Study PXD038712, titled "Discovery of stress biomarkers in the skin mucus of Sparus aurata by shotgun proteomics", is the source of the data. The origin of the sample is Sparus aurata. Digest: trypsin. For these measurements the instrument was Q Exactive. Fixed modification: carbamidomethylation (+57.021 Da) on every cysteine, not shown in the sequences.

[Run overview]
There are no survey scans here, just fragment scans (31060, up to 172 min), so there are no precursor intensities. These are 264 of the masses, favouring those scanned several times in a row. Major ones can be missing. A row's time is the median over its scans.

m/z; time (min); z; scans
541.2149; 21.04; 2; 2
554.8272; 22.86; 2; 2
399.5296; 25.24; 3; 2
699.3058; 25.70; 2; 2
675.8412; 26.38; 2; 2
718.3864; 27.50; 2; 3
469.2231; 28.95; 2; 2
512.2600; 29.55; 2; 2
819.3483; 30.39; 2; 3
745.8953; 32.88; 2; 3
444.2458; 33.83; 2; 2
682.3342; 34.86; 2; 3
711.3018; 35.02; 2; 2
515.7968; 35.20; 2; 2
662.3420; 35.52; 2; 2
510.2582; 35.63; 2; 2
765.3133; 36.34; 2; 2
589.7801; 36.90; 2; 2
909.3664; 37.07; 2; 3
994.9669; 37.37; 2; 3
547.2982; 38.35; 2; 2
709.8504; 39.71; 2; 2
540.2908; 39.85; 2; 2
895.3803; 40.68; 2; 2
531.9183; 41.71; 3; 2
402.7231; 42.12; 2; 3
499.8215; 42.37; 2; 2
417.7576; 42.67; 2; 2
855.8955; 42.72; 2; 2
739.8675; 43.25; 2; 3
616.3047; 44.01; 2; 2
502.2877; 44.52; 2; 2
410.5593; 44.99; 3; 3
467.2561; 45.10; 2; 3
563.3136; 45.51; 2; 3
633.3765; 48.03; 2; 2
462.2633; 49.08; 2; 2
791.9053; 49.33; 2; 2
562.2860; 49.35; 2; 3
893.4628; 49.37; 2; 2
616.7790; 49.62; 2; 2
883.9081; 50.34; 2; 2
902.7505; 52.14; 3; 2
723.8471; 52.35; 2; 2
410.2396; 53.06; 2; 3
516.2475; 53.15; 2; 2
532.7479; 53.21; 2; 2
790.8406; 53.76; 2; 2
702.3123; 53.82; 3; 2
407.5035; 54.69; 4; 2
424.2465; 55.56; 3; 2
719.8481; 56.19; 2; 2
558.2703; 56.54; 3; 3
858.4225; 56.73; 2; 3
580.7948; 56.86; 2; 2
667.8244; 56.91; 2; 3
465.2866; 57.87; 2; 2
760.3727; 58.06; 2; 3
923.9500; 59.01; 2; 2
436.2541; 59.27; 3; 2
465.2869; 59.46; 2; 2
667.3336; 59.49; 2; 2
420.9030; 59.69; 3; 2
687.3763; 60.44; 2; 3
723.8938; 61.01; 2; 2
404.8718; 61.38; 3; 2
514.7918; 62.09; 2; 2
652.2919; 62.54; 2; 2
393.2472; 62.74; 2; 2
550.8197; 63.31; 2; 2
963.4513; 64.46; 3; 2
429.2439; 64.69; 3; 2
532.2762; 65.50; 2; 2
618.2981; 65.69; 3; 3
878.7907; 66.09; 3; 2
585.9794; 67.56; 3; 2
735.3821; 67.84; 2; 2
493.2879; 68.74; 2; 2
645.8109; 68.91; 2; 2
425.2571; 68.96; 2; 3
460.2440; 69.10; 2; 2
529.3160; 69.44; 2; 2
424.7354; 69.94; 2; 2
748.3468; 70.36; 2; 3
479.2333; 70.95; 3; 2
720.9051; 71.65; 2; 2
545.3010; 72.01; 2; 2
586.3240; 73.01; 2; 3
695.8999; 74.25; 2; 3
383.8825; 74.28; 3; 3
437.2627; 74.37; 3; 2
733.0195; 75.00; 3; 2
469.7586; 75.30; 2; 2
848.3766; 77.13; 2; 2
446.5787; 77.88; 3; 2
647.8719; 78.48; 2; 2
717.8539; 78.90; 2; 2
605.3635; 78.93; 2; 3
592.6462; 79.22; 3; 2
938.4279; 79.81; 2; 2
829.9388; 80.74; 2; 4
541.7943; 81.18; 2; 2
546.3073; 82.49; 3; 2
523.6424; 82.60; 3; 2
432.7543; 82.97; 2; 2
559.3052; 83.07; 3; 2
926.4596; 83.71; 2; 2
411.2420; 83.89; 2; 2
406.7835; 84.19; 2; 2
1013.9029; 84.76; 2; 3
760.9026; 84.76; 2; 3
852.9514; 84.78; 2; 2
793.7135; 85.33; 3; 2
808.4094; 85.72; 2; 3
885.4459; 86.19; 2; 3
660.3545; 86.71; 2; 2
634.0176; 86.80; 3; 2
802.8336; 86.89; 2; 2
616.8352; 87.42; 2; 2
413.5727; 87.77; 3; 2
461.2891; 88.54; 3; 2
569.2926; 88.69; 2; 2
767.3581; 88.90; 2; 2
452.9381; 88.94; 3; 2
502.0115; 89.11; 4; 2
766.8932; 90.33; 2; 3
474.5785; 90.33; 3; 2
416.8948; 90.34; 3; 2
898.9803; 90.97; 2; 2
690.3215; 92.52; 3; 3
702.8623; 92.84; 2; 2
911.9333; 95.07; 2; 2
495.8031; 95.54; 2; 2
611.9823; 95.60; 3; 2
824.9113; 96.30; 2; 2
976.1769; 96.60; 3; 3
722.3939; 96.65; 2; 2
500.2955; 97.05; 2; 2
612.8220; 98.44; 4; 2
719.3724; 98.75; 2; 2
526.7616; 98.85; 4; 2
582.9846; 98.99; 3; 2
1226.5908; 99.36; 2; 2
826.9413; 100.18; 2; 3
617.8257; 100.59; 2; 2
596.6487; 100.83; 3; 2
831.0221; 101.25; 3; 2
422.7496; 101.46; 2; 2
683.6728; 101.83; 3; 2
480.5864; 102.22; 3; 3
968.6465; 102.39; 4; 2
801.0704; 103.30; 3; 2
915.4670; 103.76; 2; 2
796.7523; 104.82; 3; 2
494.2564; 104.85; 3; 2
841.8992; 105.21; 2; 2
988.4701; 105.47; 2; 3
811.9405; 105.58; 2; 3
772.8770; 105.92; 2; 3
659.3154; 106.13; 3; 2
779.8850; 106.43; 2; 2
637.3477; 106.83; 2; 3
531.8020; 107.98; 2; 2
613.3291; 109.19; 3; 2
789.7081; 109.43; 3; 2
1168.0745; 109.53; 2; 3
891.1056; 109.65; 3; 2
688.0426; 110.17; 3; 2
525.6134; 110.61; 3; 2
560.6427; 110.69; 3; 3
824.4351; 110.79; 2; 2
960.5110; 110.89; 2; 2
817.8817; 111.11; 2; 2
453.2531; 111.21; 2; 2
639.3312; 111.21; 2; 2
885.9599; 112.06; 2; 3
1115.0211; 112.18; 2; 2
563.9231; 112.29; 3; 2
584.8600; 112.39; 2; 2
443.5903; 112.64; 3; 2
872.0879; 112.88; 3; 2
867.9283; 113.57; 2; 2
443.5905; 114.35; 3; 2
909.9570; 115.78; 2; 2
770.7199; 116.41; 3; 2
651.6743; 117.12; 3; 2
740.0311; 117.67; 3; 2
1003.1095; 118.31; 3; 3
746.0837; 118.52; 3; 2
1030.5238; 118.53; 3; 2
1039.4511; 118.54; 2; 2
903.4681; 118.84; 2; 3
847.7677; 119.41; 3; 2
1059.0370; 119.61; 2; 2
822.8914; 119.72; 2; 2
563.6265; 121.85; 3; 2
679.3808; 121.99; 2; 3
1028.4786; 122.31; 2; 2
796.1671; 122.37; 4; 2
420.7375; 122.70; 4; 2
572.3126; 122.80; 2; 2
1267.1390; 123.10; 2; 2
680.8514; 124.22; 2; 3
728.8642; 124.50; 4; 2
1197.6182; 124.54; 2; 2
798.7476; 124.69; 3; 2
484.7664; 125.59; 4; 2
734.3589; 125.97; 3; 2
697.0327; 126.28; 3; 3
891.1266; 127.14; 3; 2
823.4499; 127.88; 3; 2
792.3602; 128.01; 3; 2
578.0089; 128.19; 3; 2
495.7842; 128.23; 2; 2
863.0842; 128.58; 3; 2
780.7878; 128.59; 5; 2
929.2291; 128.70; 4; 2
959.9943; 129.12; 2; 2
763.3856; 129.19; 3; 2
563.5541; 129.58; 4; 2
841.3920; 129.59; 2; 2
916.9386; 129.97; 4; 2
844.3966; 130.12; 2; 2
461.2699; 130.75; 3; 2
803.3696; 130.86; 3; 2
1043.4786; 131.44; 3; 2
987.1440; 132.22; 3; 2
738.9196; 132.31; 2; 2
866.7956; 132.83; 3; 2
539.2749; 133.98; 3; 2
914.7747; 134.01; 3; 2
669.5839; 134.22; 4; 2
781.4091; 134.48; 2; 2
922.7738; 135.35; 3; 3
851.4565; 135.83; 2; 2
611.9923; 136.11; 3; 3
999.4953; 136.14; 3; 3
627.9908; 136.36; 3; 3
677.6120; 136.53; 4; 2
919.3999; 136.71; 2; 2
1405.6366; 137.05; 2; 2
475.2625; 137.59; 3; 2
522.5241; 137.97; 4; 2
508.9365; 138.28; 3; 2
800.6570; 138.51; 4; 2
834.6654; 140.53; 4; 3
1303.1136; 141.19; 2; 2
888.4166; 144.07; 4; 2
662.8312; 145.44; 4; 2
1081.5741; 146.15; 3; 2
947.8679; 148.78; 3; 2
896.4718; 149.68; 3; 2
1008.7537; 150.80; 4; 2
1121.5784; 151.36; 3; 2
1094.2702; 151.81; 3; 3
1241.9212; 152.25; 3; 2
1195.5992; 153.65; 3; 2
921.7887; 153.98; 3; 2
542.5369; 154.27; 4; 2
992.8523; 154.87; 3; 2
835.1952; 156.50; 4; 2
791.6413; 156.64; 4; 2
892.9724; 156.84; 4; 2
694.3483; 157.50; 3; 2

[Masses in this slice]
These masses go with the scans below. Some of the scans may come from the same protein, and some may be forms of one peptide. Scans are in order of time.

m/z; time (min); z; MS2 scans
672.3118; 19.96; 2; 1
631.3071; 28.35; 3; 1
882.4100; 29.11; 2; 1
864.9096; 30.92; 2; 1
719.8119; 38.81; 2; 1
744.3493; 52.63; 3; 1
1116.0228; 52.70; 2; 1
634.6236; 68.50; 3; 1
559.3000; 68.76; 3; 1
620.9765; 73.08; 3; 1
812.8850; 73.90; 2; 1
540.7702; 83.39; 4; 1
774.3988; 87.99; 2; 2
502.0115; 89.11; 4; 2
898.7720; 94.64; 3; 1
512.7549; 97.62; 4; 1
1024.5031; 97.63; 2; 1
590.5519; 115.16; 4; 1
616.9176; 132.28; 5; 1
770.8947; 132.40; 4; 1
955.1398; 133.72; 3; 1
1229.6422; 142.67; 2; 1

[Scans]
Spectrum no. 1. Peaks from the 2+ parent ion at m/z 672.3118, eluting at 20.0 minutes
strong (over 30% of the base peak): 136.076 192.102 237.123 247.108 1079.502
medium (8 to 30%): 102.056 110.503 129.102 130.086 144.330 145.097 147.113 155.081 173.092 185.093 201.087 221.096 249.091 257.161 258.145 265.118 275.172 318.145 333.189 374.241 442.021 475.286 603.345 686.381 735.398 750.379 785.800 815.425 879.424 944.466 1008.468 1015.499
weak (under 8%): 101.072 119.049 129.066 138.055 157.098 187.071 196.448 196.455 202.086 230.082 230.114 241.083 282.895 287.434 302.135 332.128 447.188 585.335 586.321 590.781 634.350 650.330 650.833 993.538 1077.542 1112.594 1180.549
Peak identities:
147.113  y1 +K
275.172  y2 +Q
374.241  y3 +V
475.286  y4 +T
603.345  y5 +Q
750.379  y6 +M[+15.9949]
879.424  y7 +E
1008.468  y8 +E
1079.502  y9 +A
1180.549  y10 +T
590.781  y10^2+
265.118  b2 +YT
129.102  y1-H2O
130.086  y1-NH3
257.161  y2-H2O
258.145  y2-NH3
585.335  y5-H2O
586.321  y5-NH3
686.381  y6-CH4SO
815.425  y7-CH4SO
944.466  y8-CH4SO
1015.499  y9-CH4SO
247.108  b2-H2O
318.145  b3-H2O
447.188  b4-H2O
237.123  a2
145.097  internal TA-CO
155.081  internal TA-H2O
173.092  internal TA
201.087  internal AE
230.114  internal QT
302.135  internal TAE
101.072  immonium Q
102.056  immonium E
136.076  immonium Y
Assignment: YTAEEM[+15.9949]QTVQK (confidence 0.99)

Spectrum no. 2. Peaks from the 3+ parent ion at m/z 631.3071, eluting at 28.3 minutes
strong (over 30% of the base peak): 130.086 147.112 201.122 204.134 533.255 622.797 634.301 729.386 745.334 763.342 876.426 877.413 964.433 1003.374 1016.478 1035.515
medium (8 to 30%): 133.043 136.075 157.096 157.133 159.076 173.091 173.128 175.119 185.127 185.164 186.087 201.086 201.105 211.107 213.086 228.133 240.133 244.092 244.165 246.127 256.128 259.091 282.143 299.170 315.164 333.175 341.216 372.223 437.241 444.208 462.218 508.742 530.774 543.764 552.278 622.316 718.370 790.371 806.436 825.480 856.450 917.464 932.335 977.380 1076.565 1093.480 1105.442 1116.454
Peak identities:
147.112  y1 +K
204.134  y2 +G
333.175  y3 +E
462.218  y4 +E
533.255  y5 +A
634.301  y6 +T
763.342  y7 +E
876.426  y8 +L
1093.480  y10 +GC
856.450  b8
1016.478  b9 +C
508.742  b9^2+
130.086  y1-NH3
315.164  y3-H2O
444.208  y4-H2O
745.334  y7-H2O
244.092  internal DAG
133.043  immonium C(cam)
Assignment: KKVEQDAGCLETAEEGK (confidence 0.99)

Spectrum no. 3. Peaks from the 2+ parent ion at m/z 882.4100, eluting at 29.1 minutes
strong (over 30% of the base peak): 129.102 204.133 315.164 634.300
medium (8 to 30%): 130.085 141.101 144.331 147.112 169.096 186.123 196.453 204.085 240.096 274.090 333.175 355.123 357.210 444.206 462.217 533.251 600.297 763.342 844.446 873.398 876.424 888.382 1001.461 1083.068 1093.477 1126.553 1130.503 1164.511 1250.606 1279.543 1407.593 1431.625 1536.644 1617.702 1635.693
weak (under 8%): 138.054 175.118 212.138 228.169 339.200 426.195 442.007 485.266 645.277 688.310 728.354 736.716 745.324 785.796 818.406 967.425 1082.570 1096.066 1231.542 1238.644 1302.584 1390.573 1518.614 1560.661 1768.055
Relative to scan 2, this peptide measures about 128.09 Da lighter. The peaks in common include that scan's y2, y3, y4, y5, y6, y7, y8 and y10. Moved by the same mass: scan 2's b8 to 728.354 (b7 here), b9 to 888.382 (b8 here).
Peak identities:
147.112  y1 +K
204.133  y2 +G
333.175  y3 +E
462.217  y4 +E
533.251  y5 +A
634.300  y6 +T
763.342  y7 +E
876.424  y8 +L
1093.477  y10 +GC
1164.511  y11 +A
1279.543  y12 +D
1407.593  y13 +Q
1536.644  y14 +E
1635.693  y15 +V
228.169  b2 +KV
357.210  b3 +E
485.266  b4 +Q
600.297  b5 +D
728.354  b7 +AG
888.382  b8 +C
1001.461  b9 +L
1130.503  b10 +E
1231.542  b11 +T
1302.584  b12 +A
1431.625  b13 +E
1560.661  b14 +E
1617.702  b15 +G
129.102  y1-H2O
130.085  y1-NH3
186.123  y2-H2O
315.164  y3-H2O
444.206  y4-H2O
745.324  y7-H2O
1390.573  y13-NH3
1518.614  y14-H2O
339.200  b3-H2O
873.398  prec-H2O^2+
Assignment: KVEQDAGCLETAEEGK (confidence 0.99)

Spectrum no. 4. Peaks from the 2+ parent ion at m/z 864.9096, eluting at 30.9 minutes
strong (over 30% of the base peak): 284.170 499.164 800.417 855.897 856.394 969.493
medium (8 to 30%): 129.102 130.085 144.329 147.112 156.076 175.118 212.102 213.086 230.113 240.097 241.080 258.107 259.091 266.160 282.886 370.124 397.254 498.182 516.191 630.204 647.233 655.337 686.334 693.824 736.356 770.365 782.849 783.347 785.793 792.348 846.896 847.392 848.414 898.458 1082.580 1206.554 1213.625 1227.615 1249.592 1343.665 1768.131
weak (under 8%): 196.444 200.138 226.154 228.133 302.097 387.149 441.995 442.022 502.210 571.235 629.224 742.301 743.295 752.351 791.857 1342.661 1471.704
Peak identities:
147.112  y1 +K
284.170  y2 +H
397.254  y3 +L
655.337  y5 +EE
770.365  y6 +D
898.458  y7 +K
969.493  y8 +A
1082.580  y9 +L
1213.625  y10 +M
1342.661  y11 +E
1471.704  y12 +E
736.356  y12^2+
258.107  b2 +QE
387.149  b3 +E
516.191  b4 +E
647.233  b5 +M
791.857  b13^2+
129.102  y1-H2O
130.085  y1-NH3
266.160  y2-H2O
752.351  y6-H2O
240.097  b2-H2O
241.080  b2-NH3
370.124  b3-NH3
498.182  b4-H2O
499.164  b4-NH3
629.224  b5-H2O
630.204  b5-NH3
742.301  b6-H2O
743.295  b6-NH3
782.849  b13-H2O^2+
783.347  b13-NH3^2+
230.113  a2
855.897  prec-H2O^2+
856.394  prec-NH3^2+
200.138  internal AK
259.091  internal EE
502.210  internal KDEE
Assignment: QEEEMLAKDEELHK (confidence 0.99)

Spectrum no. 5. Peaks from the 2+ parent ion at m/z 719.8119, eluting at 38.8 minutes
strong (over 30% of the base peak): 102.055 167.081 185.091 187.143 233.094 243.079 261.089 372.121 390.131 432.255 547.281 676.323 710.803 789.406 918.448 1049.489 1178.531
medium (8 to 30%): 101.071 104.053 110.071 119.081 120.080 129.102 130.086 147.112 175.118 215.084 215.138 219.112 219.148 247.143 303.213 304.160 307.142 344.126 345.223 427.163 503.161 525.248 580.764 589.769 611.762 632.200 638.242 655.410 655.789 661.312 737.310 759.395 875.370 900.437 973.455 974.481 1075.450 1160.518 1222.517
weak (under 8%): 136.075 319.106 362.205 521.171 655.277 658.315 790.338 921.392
Peak identities:
147.112  y1 +K
303.213  y2 +R
432.255  y3 +E
547.281  y4 +D
676.323  y5 +E
789.406  y6 +L
918.448  y7 +E
1049.489  y8 +M
525.248  y8^2+
1178.531  y9 +E
589.769  y9^2+
261.089  b2 +EM
390.131  b3 +E
521.171  b4 +M
129.102  y1-H2O
130.086  y1-NH3
658.315  y5-H2O
900.437  y7-H2O
1160.518  y9-H2O
580.764  y9-H2O^2+
243.079  b2-H2O
372.121  b3-H2O
503.161  b4-H2O
632.200  b5-H2O
638.242  b10-NH3^2+
102.055  a1
233.094  a2
710.803  prec-H2O^2+
104.053  immonium M
Assignment: EMEMELEDERK (confidence 0.99)

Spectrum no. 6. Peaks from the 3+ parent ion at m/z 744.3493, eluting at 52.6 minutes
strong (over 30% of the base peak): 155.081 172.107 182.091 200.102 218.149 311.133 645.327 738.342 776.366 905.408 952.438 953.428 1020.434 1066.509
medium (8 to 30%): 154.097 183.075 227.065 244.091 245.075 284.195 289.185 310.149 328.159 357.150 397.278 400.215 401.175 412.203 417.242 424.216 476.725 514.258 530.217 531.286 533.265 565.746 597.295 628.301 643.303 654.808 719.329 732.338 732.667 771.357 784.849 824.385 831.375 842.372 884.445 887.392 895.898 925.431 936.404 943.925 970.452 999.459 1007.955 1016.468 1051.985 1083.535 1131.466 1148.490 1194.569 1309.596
Peak identities:
218.149  y2 +AK
289.185  y3 +A
417.242  y4 +Q
531.286  y5 +N
645.327  y6 +N
776.366  y7 +M
905.408  y8 +E
1020.434  y9 +D
1148.490  y10 +Q
831.375  y14^2+
895.898  y15^2+ +E
952.438  y16^2+ +L
1016.468  y17^2+ +Q
1051.985  y18^2+ +A
200.102  b2 +QA
328.159  b3 +Q
970.452  b8
1083.535  b9 +L
400.215  y4-NH3
514.258  y5-NH3
628.301  y6-NH3
887.392  y8-H2O
1131.466  y10-NH3
565.746  y10-H2O^2+
943.925  y16-NH3^2+
1007.955  y17-NH3^2+
182.091  b2-H2O
183.075  b2-NH3
310.149  b3-H2O
311.133  b3-NH3
424.216  b4-NH3
824.385  b7-NH3
412.203  b7-H2O^2+
953.428  b8-NH3
476.725  b8-H2O^2+
1066.509  b9-NH3
533.265  b9-H2O^2+
1194.569  b10-NH3
597.295  b10-H2O^2+
1309.596  b11-NH3
654.808  b11-H2O^2+
719.329  b12-H2O^2+
784.849  b13-H2O^2+
172.107  a2
738.342  prec-H2O^3+
227.065  internal DE-H2O
244.091  internal QD
245.075  internal DE
357.150  internal NNQ
401.175  internal ERD
530.217  internal ERDE
Assignment: QAQLERDELQDEMNNQAAK (confidence 0.99)

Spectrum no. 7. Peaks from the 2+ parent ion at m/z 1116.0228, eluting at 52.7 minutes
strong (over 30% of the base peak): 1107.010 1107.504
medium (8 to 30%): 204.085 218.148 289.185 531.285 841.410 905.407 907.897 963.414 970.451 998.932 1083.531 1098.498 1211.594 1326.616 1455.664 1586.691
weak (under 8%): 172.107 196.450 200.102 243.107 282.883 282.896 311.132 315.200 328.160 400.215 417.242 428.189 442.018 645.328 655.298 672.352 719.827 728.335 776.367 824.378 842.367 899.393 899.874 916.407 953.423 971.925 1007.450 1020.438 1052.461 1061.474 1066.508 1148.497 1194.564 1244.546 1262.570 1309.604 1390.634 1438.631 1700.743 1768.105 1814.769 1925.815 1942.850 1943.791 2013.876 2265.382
The same neutral mass as scan 6, in a different charge state and at about the same time. The peaks in common include that scan's y3, y4, y5, y6, y7, y8, y9 and y10.
Peak identities:
218.148  y2 +AK
289.185  y3 +A
417.242  y4 +Q
531.285  y5 +N
645.328  y6 +N
776.367  y7 +M
905.407  y8 +E
1020.438  y9 +D
1148.497  y10 +Q
200.102  b2 +QA
328.160  b3 +Q
841.410  b7
970.451  b8 +E
1083.531  b9 +L
1211.594  b10 +Q
1326.616  b11 +D
1455.664  b12 +E
728.335  b12^2+
1586.691  b13 +M
1700.743  b14 +N
1814.769  b15 +N
907.897  b15^2+
1942.850  b16 +Q
971.925  b16^2+
2013.876  b17 +A
1007.450  b17^2+
400.215  y4-NH3
1244.546  y11-NH3
311.132  b3-NH3
824.378  b7-NH3
953.423  b8-NH3
1066.508  b9-NH3
1194.564  b10-NH3
1309.604  b11-NH3
655.298  b11-NH3^2+
1438.631  b12-NH3
719.827  b12-NH3^2+
842.367  b14-NH3^2+
1925.815  b16-NH3
963.414  b16-NH3^2+
998.932  b17-NH3^2+
172.107  a2
1107.010  prec-H2O^2+
1107.504  prec-NH3^2+
243.107  internal NQ
428.189  internal NNQA
Assignment: QAQLERDELQDEMNNQAAK (confidence 0.99)

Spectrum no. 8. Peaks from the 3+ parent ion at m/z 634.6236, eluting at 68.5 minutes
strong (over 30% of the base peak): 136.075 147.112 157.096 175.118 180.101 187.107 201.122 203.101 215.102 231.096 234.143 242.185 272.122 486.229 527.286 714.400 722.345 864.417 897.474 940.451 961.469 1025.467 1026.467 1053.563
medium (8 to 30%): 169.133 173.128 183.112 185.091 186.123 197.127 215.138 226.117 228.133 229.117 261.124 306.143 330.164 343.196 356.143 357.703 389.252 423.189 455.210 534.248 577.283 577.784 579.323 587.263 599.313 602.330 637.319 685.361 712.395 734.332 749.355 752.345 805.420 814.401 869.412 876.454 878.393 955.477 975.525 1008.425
Peak identities:
147.112  y1 +K
423.189  y3 +M[+15.9949]E
637.319  y5 +TL
752.345  y6 +D
343.196  b3 +DKV
587.263  b5 +DE
734.332  b6 +F
226.117  b2-H2O
Assignment: DKVDEFSGSNADTLM[+15.9949]EK (confidence 0.90)
Probable co-eluting peptide: DVGVGQLLHDSK [z=2] - b2 215.102, y2 234.143, b3 272.122, y4 486.229, y5 599.313, y6 712.395, y8 897.474, y10 1053.563

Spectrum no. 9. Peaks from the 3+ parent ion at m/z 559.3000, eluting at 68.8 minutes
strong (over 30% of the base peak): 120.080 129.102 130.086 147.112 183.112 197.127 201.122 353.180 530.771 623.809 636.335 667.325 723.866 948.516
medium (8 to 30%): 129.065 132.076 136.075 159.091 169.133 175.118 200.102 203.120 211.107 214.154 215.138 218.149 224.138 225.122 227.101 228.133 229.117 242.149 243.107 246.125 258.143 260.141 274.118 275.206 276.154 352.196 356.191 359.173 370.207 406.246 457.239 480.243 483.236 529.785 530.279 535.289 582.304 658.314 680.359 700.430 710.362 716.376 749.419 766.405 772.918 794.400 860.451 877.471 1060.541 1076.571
Peak identities:
147.112  y1 +K
275.206  y2 +K
406.246  y3 +M
535.289  y4 +E
636.335  y5 +T
749.419  y6 +L
877.471  y7 +Q
948.516  y8 +A
1076.571  y9 +Q
242.149  b2 +QL
370.207  b3 +Q
129.102  y1-H2O
130.086  y1-NH3
860.451  y7-NH3
529.785  y9-H2O^2+
530.279  y9-NH3^2+
224.138  b2-H2O
225.122  b2-NH3
352.196  b3-H2O
353.180  b3-NH3
483.236  b4-H2O
582.304  b5-H2O
710.362  b6-H2O
214.154  a2
359.173  internal QMV
Assignment: QLQMVQAQLTEMKK (confidence 0.99)

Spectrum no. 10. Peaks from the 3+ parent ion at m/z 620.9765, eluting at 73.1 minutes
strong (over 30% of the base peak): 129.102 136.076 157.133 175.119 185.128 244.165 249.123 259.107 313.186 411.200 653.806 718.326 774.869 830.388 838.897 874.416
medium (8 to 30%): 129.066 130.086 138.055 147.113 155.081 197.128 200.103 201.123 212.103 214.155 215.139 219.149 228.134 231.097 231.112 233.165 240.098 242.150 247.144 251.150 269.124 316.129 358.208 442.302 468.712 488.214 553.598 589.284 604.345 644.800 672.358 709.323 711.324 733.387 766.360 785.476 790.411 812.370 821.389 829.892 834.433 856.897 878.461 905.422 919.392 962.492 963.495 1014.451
Peak identities:
175.119  y1 +R
821.389  y6
411.200  y6^2+
468.712  y7^2+ +D
589.284  y9^2+ +QL
653.806  y10^2+ +E
718.326  y11^2+ +E
774.869  y12^2+ +L
838.897  y13^2+ +Q
874.416  y14^2+ +A
185.128  b2 +IA
313.186  b3 +Q
919.392  y7-NH3
644.800  y10-H2O^2+
709.323  y11-H2O^2+
766.360  y12-NH3^2+
829.892  y13-H2O^2+
830.388  y13-NH3^2+
157.133  a2
200.103  internal AQ
214.155  internal QL-CO
231.097  internal ET
242.150  internal QL
488.214  internal QLDM
Assignment: IAQLEEQLDMETRER (confidence 0.99)
Probable co-eluting peptide: EFGATEFVNPK [z=2] - y1 147.113, y2 244.165, y3 358.208, y5 604.345, y6 733.387, y7 834.433, y9 962.492

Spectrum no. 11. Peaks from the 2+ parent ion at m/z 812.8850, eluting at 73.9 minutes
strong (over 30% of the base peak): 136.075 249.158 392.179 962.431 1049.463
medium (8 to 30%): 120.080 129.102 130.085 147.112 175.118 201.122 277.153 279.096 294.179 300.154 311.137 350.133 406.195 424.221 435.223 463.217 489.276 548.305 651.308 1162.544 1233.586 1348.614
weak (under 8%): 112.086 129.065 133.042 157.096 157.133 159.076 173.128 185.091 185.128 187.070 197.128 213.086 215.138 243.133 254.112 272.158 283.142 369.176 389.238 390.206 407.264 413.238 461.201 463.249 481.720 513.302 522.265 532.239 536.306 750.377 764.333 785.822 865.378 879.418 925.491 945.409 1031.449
Peak identities:
175.118  y1 +R
390.206  y3 +TN
489.276  y4 +V
764.333  y6 +CD
865.378  y7 +T
962.431  y8 +P
481.720  y8^2+
1049.463  y9 +S
1162.544  y10 +L
1233.586  y11 +A
1348.614  y12 +D
277.153  b2 +LY
392.179  b3 +D
463.217  b4 +A
945.409  y8-NH3
1031.449  y9-H2O
249.158  a2
435.223  a4
157.096  internal SP-CO
157.133  internal AL-CO
159.076  internal DA-CO
173.128  internal LS-CO
185.091  internal SP
185.128  internal AL
187.070  internal DA
201.122  internal LS
272.158  internal ALS
279.096  internal YD
300.154  internal DAL
350.133  internal YDA
112.086  immonium R-NH3
133.042  immonium C(cam)
136.075  immonium Y
Assignment: LYDALSPTCDVTNR (confidence 0.99)

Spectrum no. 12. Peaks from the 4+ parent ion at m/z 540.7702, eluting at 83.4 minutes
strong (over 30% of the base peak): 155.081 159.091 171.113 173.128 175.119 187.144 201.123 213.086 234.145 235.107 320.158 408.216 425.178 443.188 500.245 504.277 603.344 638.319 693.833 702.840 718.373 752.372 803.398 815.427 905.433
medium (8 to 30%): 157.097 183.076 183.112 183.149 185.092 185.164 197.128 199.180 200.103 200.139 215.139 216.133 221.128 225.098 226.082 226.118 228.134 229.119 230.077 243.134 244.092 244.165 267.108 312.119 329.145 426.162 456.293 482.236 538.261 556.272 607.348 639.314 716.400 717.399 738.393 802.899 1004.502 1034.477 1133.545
Peak identities:
234.145  y2 +SK
500.245  y4 +EH
638.319  y10^2+
702.840  y11^2+ +E
752.372  y12^2+ +V
802.899  y13^2+ +T
200.103  b2 +QA
329.145  b3 +E
443.188  b4 +N
556.272  b5 +L
216.133  y2-H2O
482.236  y4-H2O
693.833  y11-H2O^2+
183.076  b2-NH3
312.119  b3-NH3
425.178  b4-H2O
426.162  b4-NH3
538.261  b5-H2O
639.314  b6-H2O
803.398  y13^2+ isotope
Assignment: QAENLTVEYDRLLDEHSK (confidence 0.99)

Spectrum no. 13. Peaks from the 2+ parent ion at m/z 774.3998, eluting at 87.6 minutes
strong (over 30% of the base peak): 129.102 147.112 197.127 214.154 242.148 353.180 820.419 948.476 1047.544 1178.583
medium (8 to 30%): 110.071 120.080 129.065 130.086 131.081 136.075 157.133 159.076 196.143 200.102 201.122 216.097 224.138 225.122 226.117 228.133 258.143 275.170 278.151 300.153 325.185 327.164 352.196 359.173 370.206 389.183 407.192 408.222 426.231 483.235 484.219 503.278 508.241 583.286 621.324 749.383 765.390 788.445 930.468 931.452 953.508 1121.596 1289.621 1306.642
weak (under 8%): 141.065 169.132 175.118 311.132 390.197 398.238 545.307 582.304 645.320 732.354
Relative to scan 9, the neutral mass is about 128.09 Da lighter. Shared peaks include that scan's b2, b3 and y1. Shifted by that mass: that scan's y3 to 278.151 (y2 here), y4 to 407.192 (y3 here), y5 to 508.241 (y4 here), y6 to 621.324 (y5 here), y7 to 749.383 (y6 here).
Peak identities:
147.112  y1 +K
278.151  y2 +M
407.192  y3 +E
508.241  y4 +T
621.324  y5 +L
749.383  y6 +Q
820.419  y7 +A
948.476  y8 +Q
1047.544  y9 +V
1178.583  y10 +M
1306.642  y11 +Q
242.148  b2 +QL
370.206  b3 +Q
129.102  y1-H2O
130.086  y1-NH3
389.183  y3-H2O
732.354  y6-NH3
930.468  y8-H2O
931.452  y8-NH3
1289.621  y11-NH3
224.138  b2-H2O
225.122  b2-NH3
352.196  b3-H2O
353.180  b3-NH3
483.235  b4-H2O
484.219  b4-NH3
582.304  b5-H2O
583.286  b5-NH3
214.154  a2
765.390  prec-H2O^2+
200.102  internal QA
228.133  internal VQ
359.173  internal QMV
Assignment: QLQMVQAQLTEMK (confidence 0.99)

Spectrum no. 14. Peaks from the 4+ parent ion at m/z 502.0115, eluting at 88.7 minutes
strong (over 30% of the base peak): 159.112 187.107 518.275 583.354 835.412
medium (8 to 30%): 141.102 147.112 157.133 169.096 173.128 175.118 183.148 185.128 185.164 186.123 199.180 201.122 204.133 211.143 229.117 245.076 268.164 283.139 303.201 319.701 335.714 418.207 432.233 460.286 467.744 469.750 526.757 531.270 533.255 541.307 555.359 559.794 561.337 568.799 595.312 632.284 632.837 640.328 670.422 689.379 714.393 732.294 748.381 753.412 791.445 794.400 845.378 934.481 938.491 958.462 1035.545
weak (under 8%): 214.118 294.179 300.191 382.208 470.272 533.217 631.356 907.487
Peak identities:
147.112  y1 +K
204.133  y2 +G
303.201  y3 +V
533.255  y5 +DD
748.381  y7 +SK
835.412  y8 +S
418.207  y8^2+
934.481  y9 +V
467.744  y9^2+
583.354  b5
714.393  b6 +M
958.462  b8 +ED
794.400  b14^2+
186.123  y2-H2O
187.107  y2-NH3
199.180  a2
555.359  a5
470.272  internal LRAE
Assignment: LLRAEMEDLVSSKDDVGK (confidence 0.99)
Probable co-eluting peptide: SVLATPGQLHAAWR [z=3] - y1 175.118, b3 300.191, y3 432.233, y5 640.328, y6 753.412, y8 938.491, y9 1035.545

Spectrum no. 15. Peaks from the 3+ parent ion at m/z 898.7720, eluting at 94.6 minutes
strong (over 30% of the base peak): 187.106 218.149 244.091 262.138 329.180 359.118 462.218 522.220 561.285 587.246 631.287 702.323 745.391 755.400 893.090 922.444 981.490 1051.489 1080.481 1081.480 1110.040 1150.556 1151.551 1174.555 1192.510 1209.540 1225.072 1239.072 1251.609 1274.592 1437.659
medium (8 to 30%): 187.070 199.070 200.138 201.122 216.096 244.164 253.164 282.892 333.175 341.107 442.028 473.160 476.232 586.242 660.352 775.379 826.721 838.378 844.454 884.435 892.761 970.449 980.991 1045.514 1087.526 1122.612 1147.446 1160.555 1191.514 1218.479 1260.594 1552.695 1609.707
Peak identities:
218.149  y2 +AK
476.232  y4 +EE
970.449  y16^2+
755.400  b6
884.435  b7 +E
980.991  b16^2+
1045.514  b17^2+ +E
1110.040  b18^2+ +E
1174.555  b19^2+ +E
1239.072  b20^2+ +E
1274.592  b21^2+ +A
200.138  y2-H2O
201.122  y2-NH3
329.180  y3-H2O
253.164  b2-NH3
892.761  prec-H2O^3+
893.090  prec-NH3^3+
981.490  b16^2+ isotope
Assignment: LRQLEDEHNGLREQLEEEEEAK (confidence 0.90)

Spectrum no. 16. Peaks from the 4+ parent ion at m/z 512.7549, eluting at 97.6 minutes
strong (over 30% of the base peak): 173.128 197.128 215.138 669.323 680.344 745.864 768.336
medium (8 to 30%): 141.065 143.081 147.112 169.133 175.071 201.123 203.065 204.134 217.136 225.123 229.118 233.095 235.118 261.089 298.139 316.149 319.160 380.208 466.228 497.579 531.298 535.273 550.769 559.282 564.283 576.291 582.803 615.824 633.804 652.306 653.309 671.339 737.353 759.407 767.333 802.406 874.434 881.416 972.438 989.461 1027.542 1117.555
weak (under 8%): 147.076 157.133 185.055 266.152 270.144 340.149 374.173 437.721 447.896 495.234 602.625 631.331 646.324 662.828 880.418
Peak identities:
147.112  y1 +K
531.298  y4 +RNN
266.152  y4^2+
646.324  y5 +D
759.407  y6 +L
380.208  y6^2+
874.434  y7 +D
437.721  y7^2+
989.461  y8 +D
495.234  y8^2+
1117.555  y9 +K
559.282  y9^2+
615.824  y10^2+ +I
680.344  y11^2+ +E
745.864  y12^2+ +M
497.579  y12^3+
802.406  y13^2+ +L
535.273  y13^3+
564.283  y14^3+ +S
602.625  y15^3+ +D
972.438  y8-NH3
550.769  y9-NH3^2+
671.339  y11-H2O^2+
737.353  y12-NH3^2+
225.123  b2-H2O
340.149  b3-H2O
215.138  a2
298.139  internal LDS-H2O
316.149  internal LDS
374.173  internal LME
Assignment: ELDSLMEIKDDLDRNNK (confidence 0.99)
Probable co-eluting peptide: AAIDWFDGK [z=2] - b2 143.081, y2 204.134, y3 319.160, y4 466.228, y5 652.306, y6 767.333, y7 880.418

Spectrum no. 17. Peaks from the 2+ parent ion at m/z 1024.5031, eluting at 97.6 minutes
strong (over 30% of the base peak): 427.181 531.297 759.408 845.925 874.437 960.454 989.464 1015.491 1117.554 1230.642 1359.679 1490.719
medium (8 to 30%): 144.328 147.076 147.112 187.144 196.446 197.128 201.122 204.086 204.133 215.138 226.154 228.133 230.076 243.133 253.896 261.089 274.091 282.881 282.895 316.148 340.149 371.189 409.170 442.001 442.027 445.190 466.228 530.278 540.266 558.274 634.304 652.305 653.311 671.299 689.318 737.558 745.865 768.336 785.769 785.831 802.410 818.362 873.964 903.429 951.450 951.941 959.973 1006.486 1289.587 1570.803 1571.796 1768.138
The same neutral mass as scan 16, at another charge and at about the same time. The peaks in common include scan 16's y1, y4, y6, y7, y8, y9, y12^2+ and y13^2+.
Peak identities:
147.112  y1 +K
531.297  y4 +RNN
759.408  y6 +LD
874.437  y7 +D
989.464  y8 +D
1117.554  y9 +K
1230.642  y10 +I
1359.679  y11 +E
1490.719  y12 +M
745.865  y12^2+
802.410  y13^2+ +L
845.925  y14^2+ +S
903.429  y15^2+ +D
959.973  y16^2+ +L
243.133  b2 +EL
445.190  b4 +DS
558.274  b5 +L
689.318  b6 +M
818.362  b7 +E
530.278  b9^2+ +IK
1289.587  b11 +DD
951.450  b16^2+
340.149  b3-H2O
427.181  b4-H2O
540.266  b5-H2O
671.299  b6-H2O
215.138  a2
1015.491  prec-H2O^2+
201.122  internal SL
261.089  internal ME
316.148  internal LDS
Assignment: ELDSLMEIKDDLDRNNK (confidence 0.99)

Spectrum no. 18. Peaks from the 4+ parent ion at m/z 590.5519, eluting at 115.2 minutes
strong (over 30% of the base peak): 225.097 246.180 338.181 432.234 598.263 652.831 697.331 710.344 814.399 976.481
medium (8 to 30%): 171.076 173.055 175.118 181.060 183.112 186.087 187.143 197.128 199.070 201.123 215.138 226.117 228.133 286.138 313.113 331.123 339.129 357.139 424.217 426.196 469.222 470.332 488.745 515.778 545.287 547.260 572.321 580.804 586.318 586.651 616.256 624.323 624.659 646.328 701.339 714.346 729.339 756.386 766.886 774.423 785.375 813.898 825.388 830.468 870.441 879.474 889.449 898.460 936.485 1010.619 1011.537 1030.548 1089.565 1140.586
Peak identities:
246.180  y2 +VK
830.468  y7
1030.548  y9 +AE
515.778  y9^2+
572.321  y10^2+ +L
586.318  y16^3+
936.485  y17^2+ +D
624.659  y17^3+
199.070  b2-H2O
357.139  b4-H2O
586.651  y16^3+ isotope
Assignment: ESGTIDGADKEILAEAERLDVK (confidence 0.90)

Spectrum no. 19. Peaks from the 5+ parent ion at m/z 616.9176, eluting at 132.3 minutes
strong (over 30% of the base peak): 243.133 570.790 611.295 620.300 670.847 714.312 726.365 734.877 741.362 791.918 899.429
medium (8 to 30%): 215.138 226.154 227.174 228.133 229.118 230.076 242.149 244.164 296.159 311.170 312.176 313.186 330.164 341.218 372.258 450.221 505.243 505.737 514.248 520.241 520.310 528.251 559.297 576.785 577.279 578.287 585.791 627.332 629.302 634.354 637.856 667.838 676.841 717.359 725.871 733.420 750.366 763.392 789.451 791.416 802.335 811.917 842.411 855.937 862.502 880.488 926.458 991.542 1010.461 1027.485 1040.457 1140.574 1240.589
Peak identities:
312.176  y2 +HR
528.251  y4 +SE
714.312  y6 +GE
842.411  y7 +K
899.429  y8 +G
450.221  y8^2+
1027.485  y9 +Q
514.248  y9^2+
1140.574  y10 +L
570.790  y10^2+
627.332  y11^2+ +L
670.847  y12^2+ +S
734.877  y13^2+ +Q
791.416  y14^2+ +L
855.937  y15^2+ +E
313.186  b3 +QAL
585.791  b10^2+
629.302  b11^2+ +S
750.366  b13^2+ +IE
1010.461  y9-NH3
505.243  y9-H2O^2+
505.737  y9-NH3^2+
725.871  y13-H2O^2+
726.365  y13-NH3^2+
296.159  b3-NH3
1040.457  b9-NH3
520.241  b9-H2O^2+
576.785  b10-H2O^2+
577.279  b10-NH3^2+
1240.589  b11-NH3
620.300  b11-H2O^2+
676.841  b12-H2O^2+
741.362  b13-H2O^2+
215.138  internal LE-CO
227.174  internal LL
242.149  internal LQ
243.133  internal LE
330.164  internal LES
791.918  y14^2+ isotope
Assignment: QALESERNELSIELQSLLQGKGESEHR (confidence 0.99)

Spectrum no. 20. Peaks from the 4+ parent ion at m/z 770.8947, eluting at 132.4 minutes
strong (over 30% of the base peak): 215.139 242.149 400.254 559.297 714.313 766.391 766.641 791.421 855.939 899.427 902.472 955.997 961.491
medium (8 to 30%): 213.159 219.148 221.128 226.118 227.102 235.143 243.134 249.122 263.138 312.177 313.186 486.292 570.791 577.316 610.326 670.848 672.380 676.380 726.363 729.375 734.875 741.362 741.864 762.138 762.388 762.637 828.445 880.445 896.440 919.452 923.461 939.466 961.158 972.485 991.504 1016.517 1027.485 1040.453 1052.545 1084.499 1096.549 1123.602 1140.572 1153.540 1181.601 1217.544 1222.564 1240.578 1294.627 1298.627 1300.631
Same neutral mass as scan 19, at another charge and at about the same time. Recurring here: scan 19's y8, y9, y10, y10^2+, y12^2+, y13^2+, y14^2+ and y15^2+.
Peak identities:
312.177  y2 +HR
714.313  y6
899.427  y8 +GK
1027.485  y9 +Q
1140.572  y10 +L
570.791  y10^2+
670.848  y12^2+ +SL
734.875  y13^2+ +Q
791.421  y14^2+ +L
855.939  y15^2+ +E
955.997  y17^2+ +SI
880.445  y23^3+
923.461  y24^3+ +E
961.158  y25^3+ +L
313.186  b3 +QAL
726.363  y13-NH3^2+
1040.453  b9-NH3
1153.540  b10-NH3
1240.578  b11-NH3
741.362  b13-H2O^2+
766.391  prec-H2O^4+
766.641  prec-NH3^4+
215.139  internal LE-CO
242.149  internal LQ
243.134  internal LE
741.864  b13-H2O^2+ isotope
961.491  y25^3+ isotope
Assignment: QALESERNELSIELQSLLQGKGESEHR (confidence 0.99)

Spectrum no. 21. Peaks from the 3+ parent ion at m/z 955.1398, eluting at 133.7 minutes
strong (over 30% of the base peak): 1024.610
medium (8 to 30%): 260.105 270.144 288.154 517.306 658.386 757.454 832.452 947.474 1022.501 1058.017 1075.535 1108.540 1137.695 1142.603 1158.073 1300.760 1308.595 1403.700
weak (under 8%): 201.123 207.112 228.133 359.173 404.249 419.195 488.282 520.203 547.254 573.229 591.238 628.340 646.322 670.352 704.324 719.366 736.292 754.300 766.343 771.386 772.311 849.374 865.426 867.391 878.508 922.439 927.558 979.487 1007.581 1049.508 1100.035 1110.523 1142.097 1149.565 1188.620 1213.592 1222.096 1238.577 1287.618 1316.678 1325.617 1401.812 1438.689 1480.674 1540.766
Peak identities: none made
Assignment: unassigned

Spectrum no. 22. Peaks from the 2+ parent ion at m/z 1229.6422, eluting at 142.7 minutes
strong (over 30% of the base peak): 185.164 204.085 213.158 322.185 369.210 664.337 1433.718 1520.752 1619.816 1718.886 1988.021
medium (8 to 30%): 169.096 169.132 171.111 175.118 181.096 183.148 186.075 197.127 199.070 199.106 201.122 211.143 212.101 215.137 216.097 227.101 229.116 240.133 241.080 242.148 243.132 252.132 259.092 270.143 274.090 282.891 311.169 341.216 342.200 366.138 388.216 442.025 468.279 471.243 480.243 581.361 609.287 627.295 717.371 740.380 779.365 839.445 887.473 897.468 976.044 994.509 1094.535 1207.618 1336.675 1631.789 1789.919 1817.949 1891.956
Peak identities:
175.118  y1 +R
322.185  y2 +F
664.337  y5 +LND
779.365  y6 +D
1094.535  y9 +TTI
1207.618  y10 +I
1336.675  y11 +E
1433.718  y12 +P
717.371  y12^2+
1520.752  y13 +S
1619.816  y14 +V
1718.886  y15 +V
1789.919  y16 +A
1988.021  y18 +PT
994.509  y18^2+
213.158  b2 +IV
342.200  b3 +E
471.243  b4 +E
740.380  b7 +PTA
839.445  b8 +V
185.164  a2
171.111  internal AV
181.096  internal PT-H2O
197.127  internal IT-H2O
199.106  internal PT
201.122  internal VE-CO
215.137  internal IT
227.101  internal EP
229.116  internal VE
241.080  internal EE-H2O
243.132  internal EI
252.132  internal PTA-H2O
259.092  internal EE
270.143  internal PTA
369.210  internal PTAV
468.279  internal PTAVV
Assignment: IVEEPTAVVSPEITTIDLNDFR (confidence 0.99)

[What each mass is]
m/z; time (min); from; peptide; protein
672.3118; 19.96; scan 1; YTAEEM[+15.9949]QTVQK; GTPase IMAP family member 7-like (A0A671V9X4)
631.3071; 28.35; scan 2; KKVEQDAGCLETAEEGK; MYH9
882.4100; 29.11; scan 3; KVEQDAGCLETAEEGK; MYH9
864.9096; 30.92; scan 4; QEEEMLAKDEELHK; MYH9
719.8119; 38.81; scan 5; EMEMELEDERK; MYH9
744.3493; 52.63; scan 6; QAQLERDELQDEMNNQAAK; MYH9
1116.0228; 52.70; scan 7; QAQLERDELQDEMNNQAAK; MYH9
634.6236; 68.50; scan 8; DKVDEFSGSNADTLM[+15.9949]EK; txnb
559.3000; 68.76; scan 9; QLQMVQAQLTEMKK; MYH9
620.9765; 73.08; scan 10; IAQLEEQLDMETRER; MYH9
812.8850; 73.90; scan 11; LYDALSPTCDVTNR; CPSF3
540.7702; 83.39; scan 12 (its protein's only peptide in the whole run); QAENLTVEYDRLLDEHSK; BCAP31 (rests on one peptide)
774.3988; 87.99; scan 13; QLQMVQAQLTEMK; MYH9
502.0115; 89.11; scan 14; LLRAEMEDLVSSKDDVGK; MYH9
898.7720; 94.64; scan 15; LRQLEDEHNGLREQLEEEEEAK; MYH9
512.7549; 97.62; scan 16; ELDSLMEIKDDLDRNNK; MYH9
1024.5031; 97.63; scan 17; ELDSLMEIKDDLDRNNK; MYH9
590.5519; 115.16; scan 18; ESGTIDGADKEILAEAERLDVK; EIF5
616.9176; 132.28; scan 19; QALESERNELSIELQSLLQGKGESEHR; MYH9
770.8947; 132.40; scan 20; QALESERNELSIELQSLLQGKGESEHR; MYH9
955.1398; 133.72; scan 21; unassigned; -
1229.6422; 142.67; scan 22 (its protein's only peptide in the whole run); IVEEPTAVVSPEITTIDLNDFR; galnt6 (rests on one peptide)

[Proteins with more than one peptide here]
- Scans 2, 3, 4, 5, 6, 7, 9, 10, 13, 14, 15, 16, 17, 19 and 20: 12 peptides of Myosin-9 (MYH9, A0A671YF98). These scans cover residues 852-865, 1224-1250, 1335-1356, 1362-1391, 1488-1522, 1597-1607, 1702-1720 and 1820-1834 of its 1961 residues.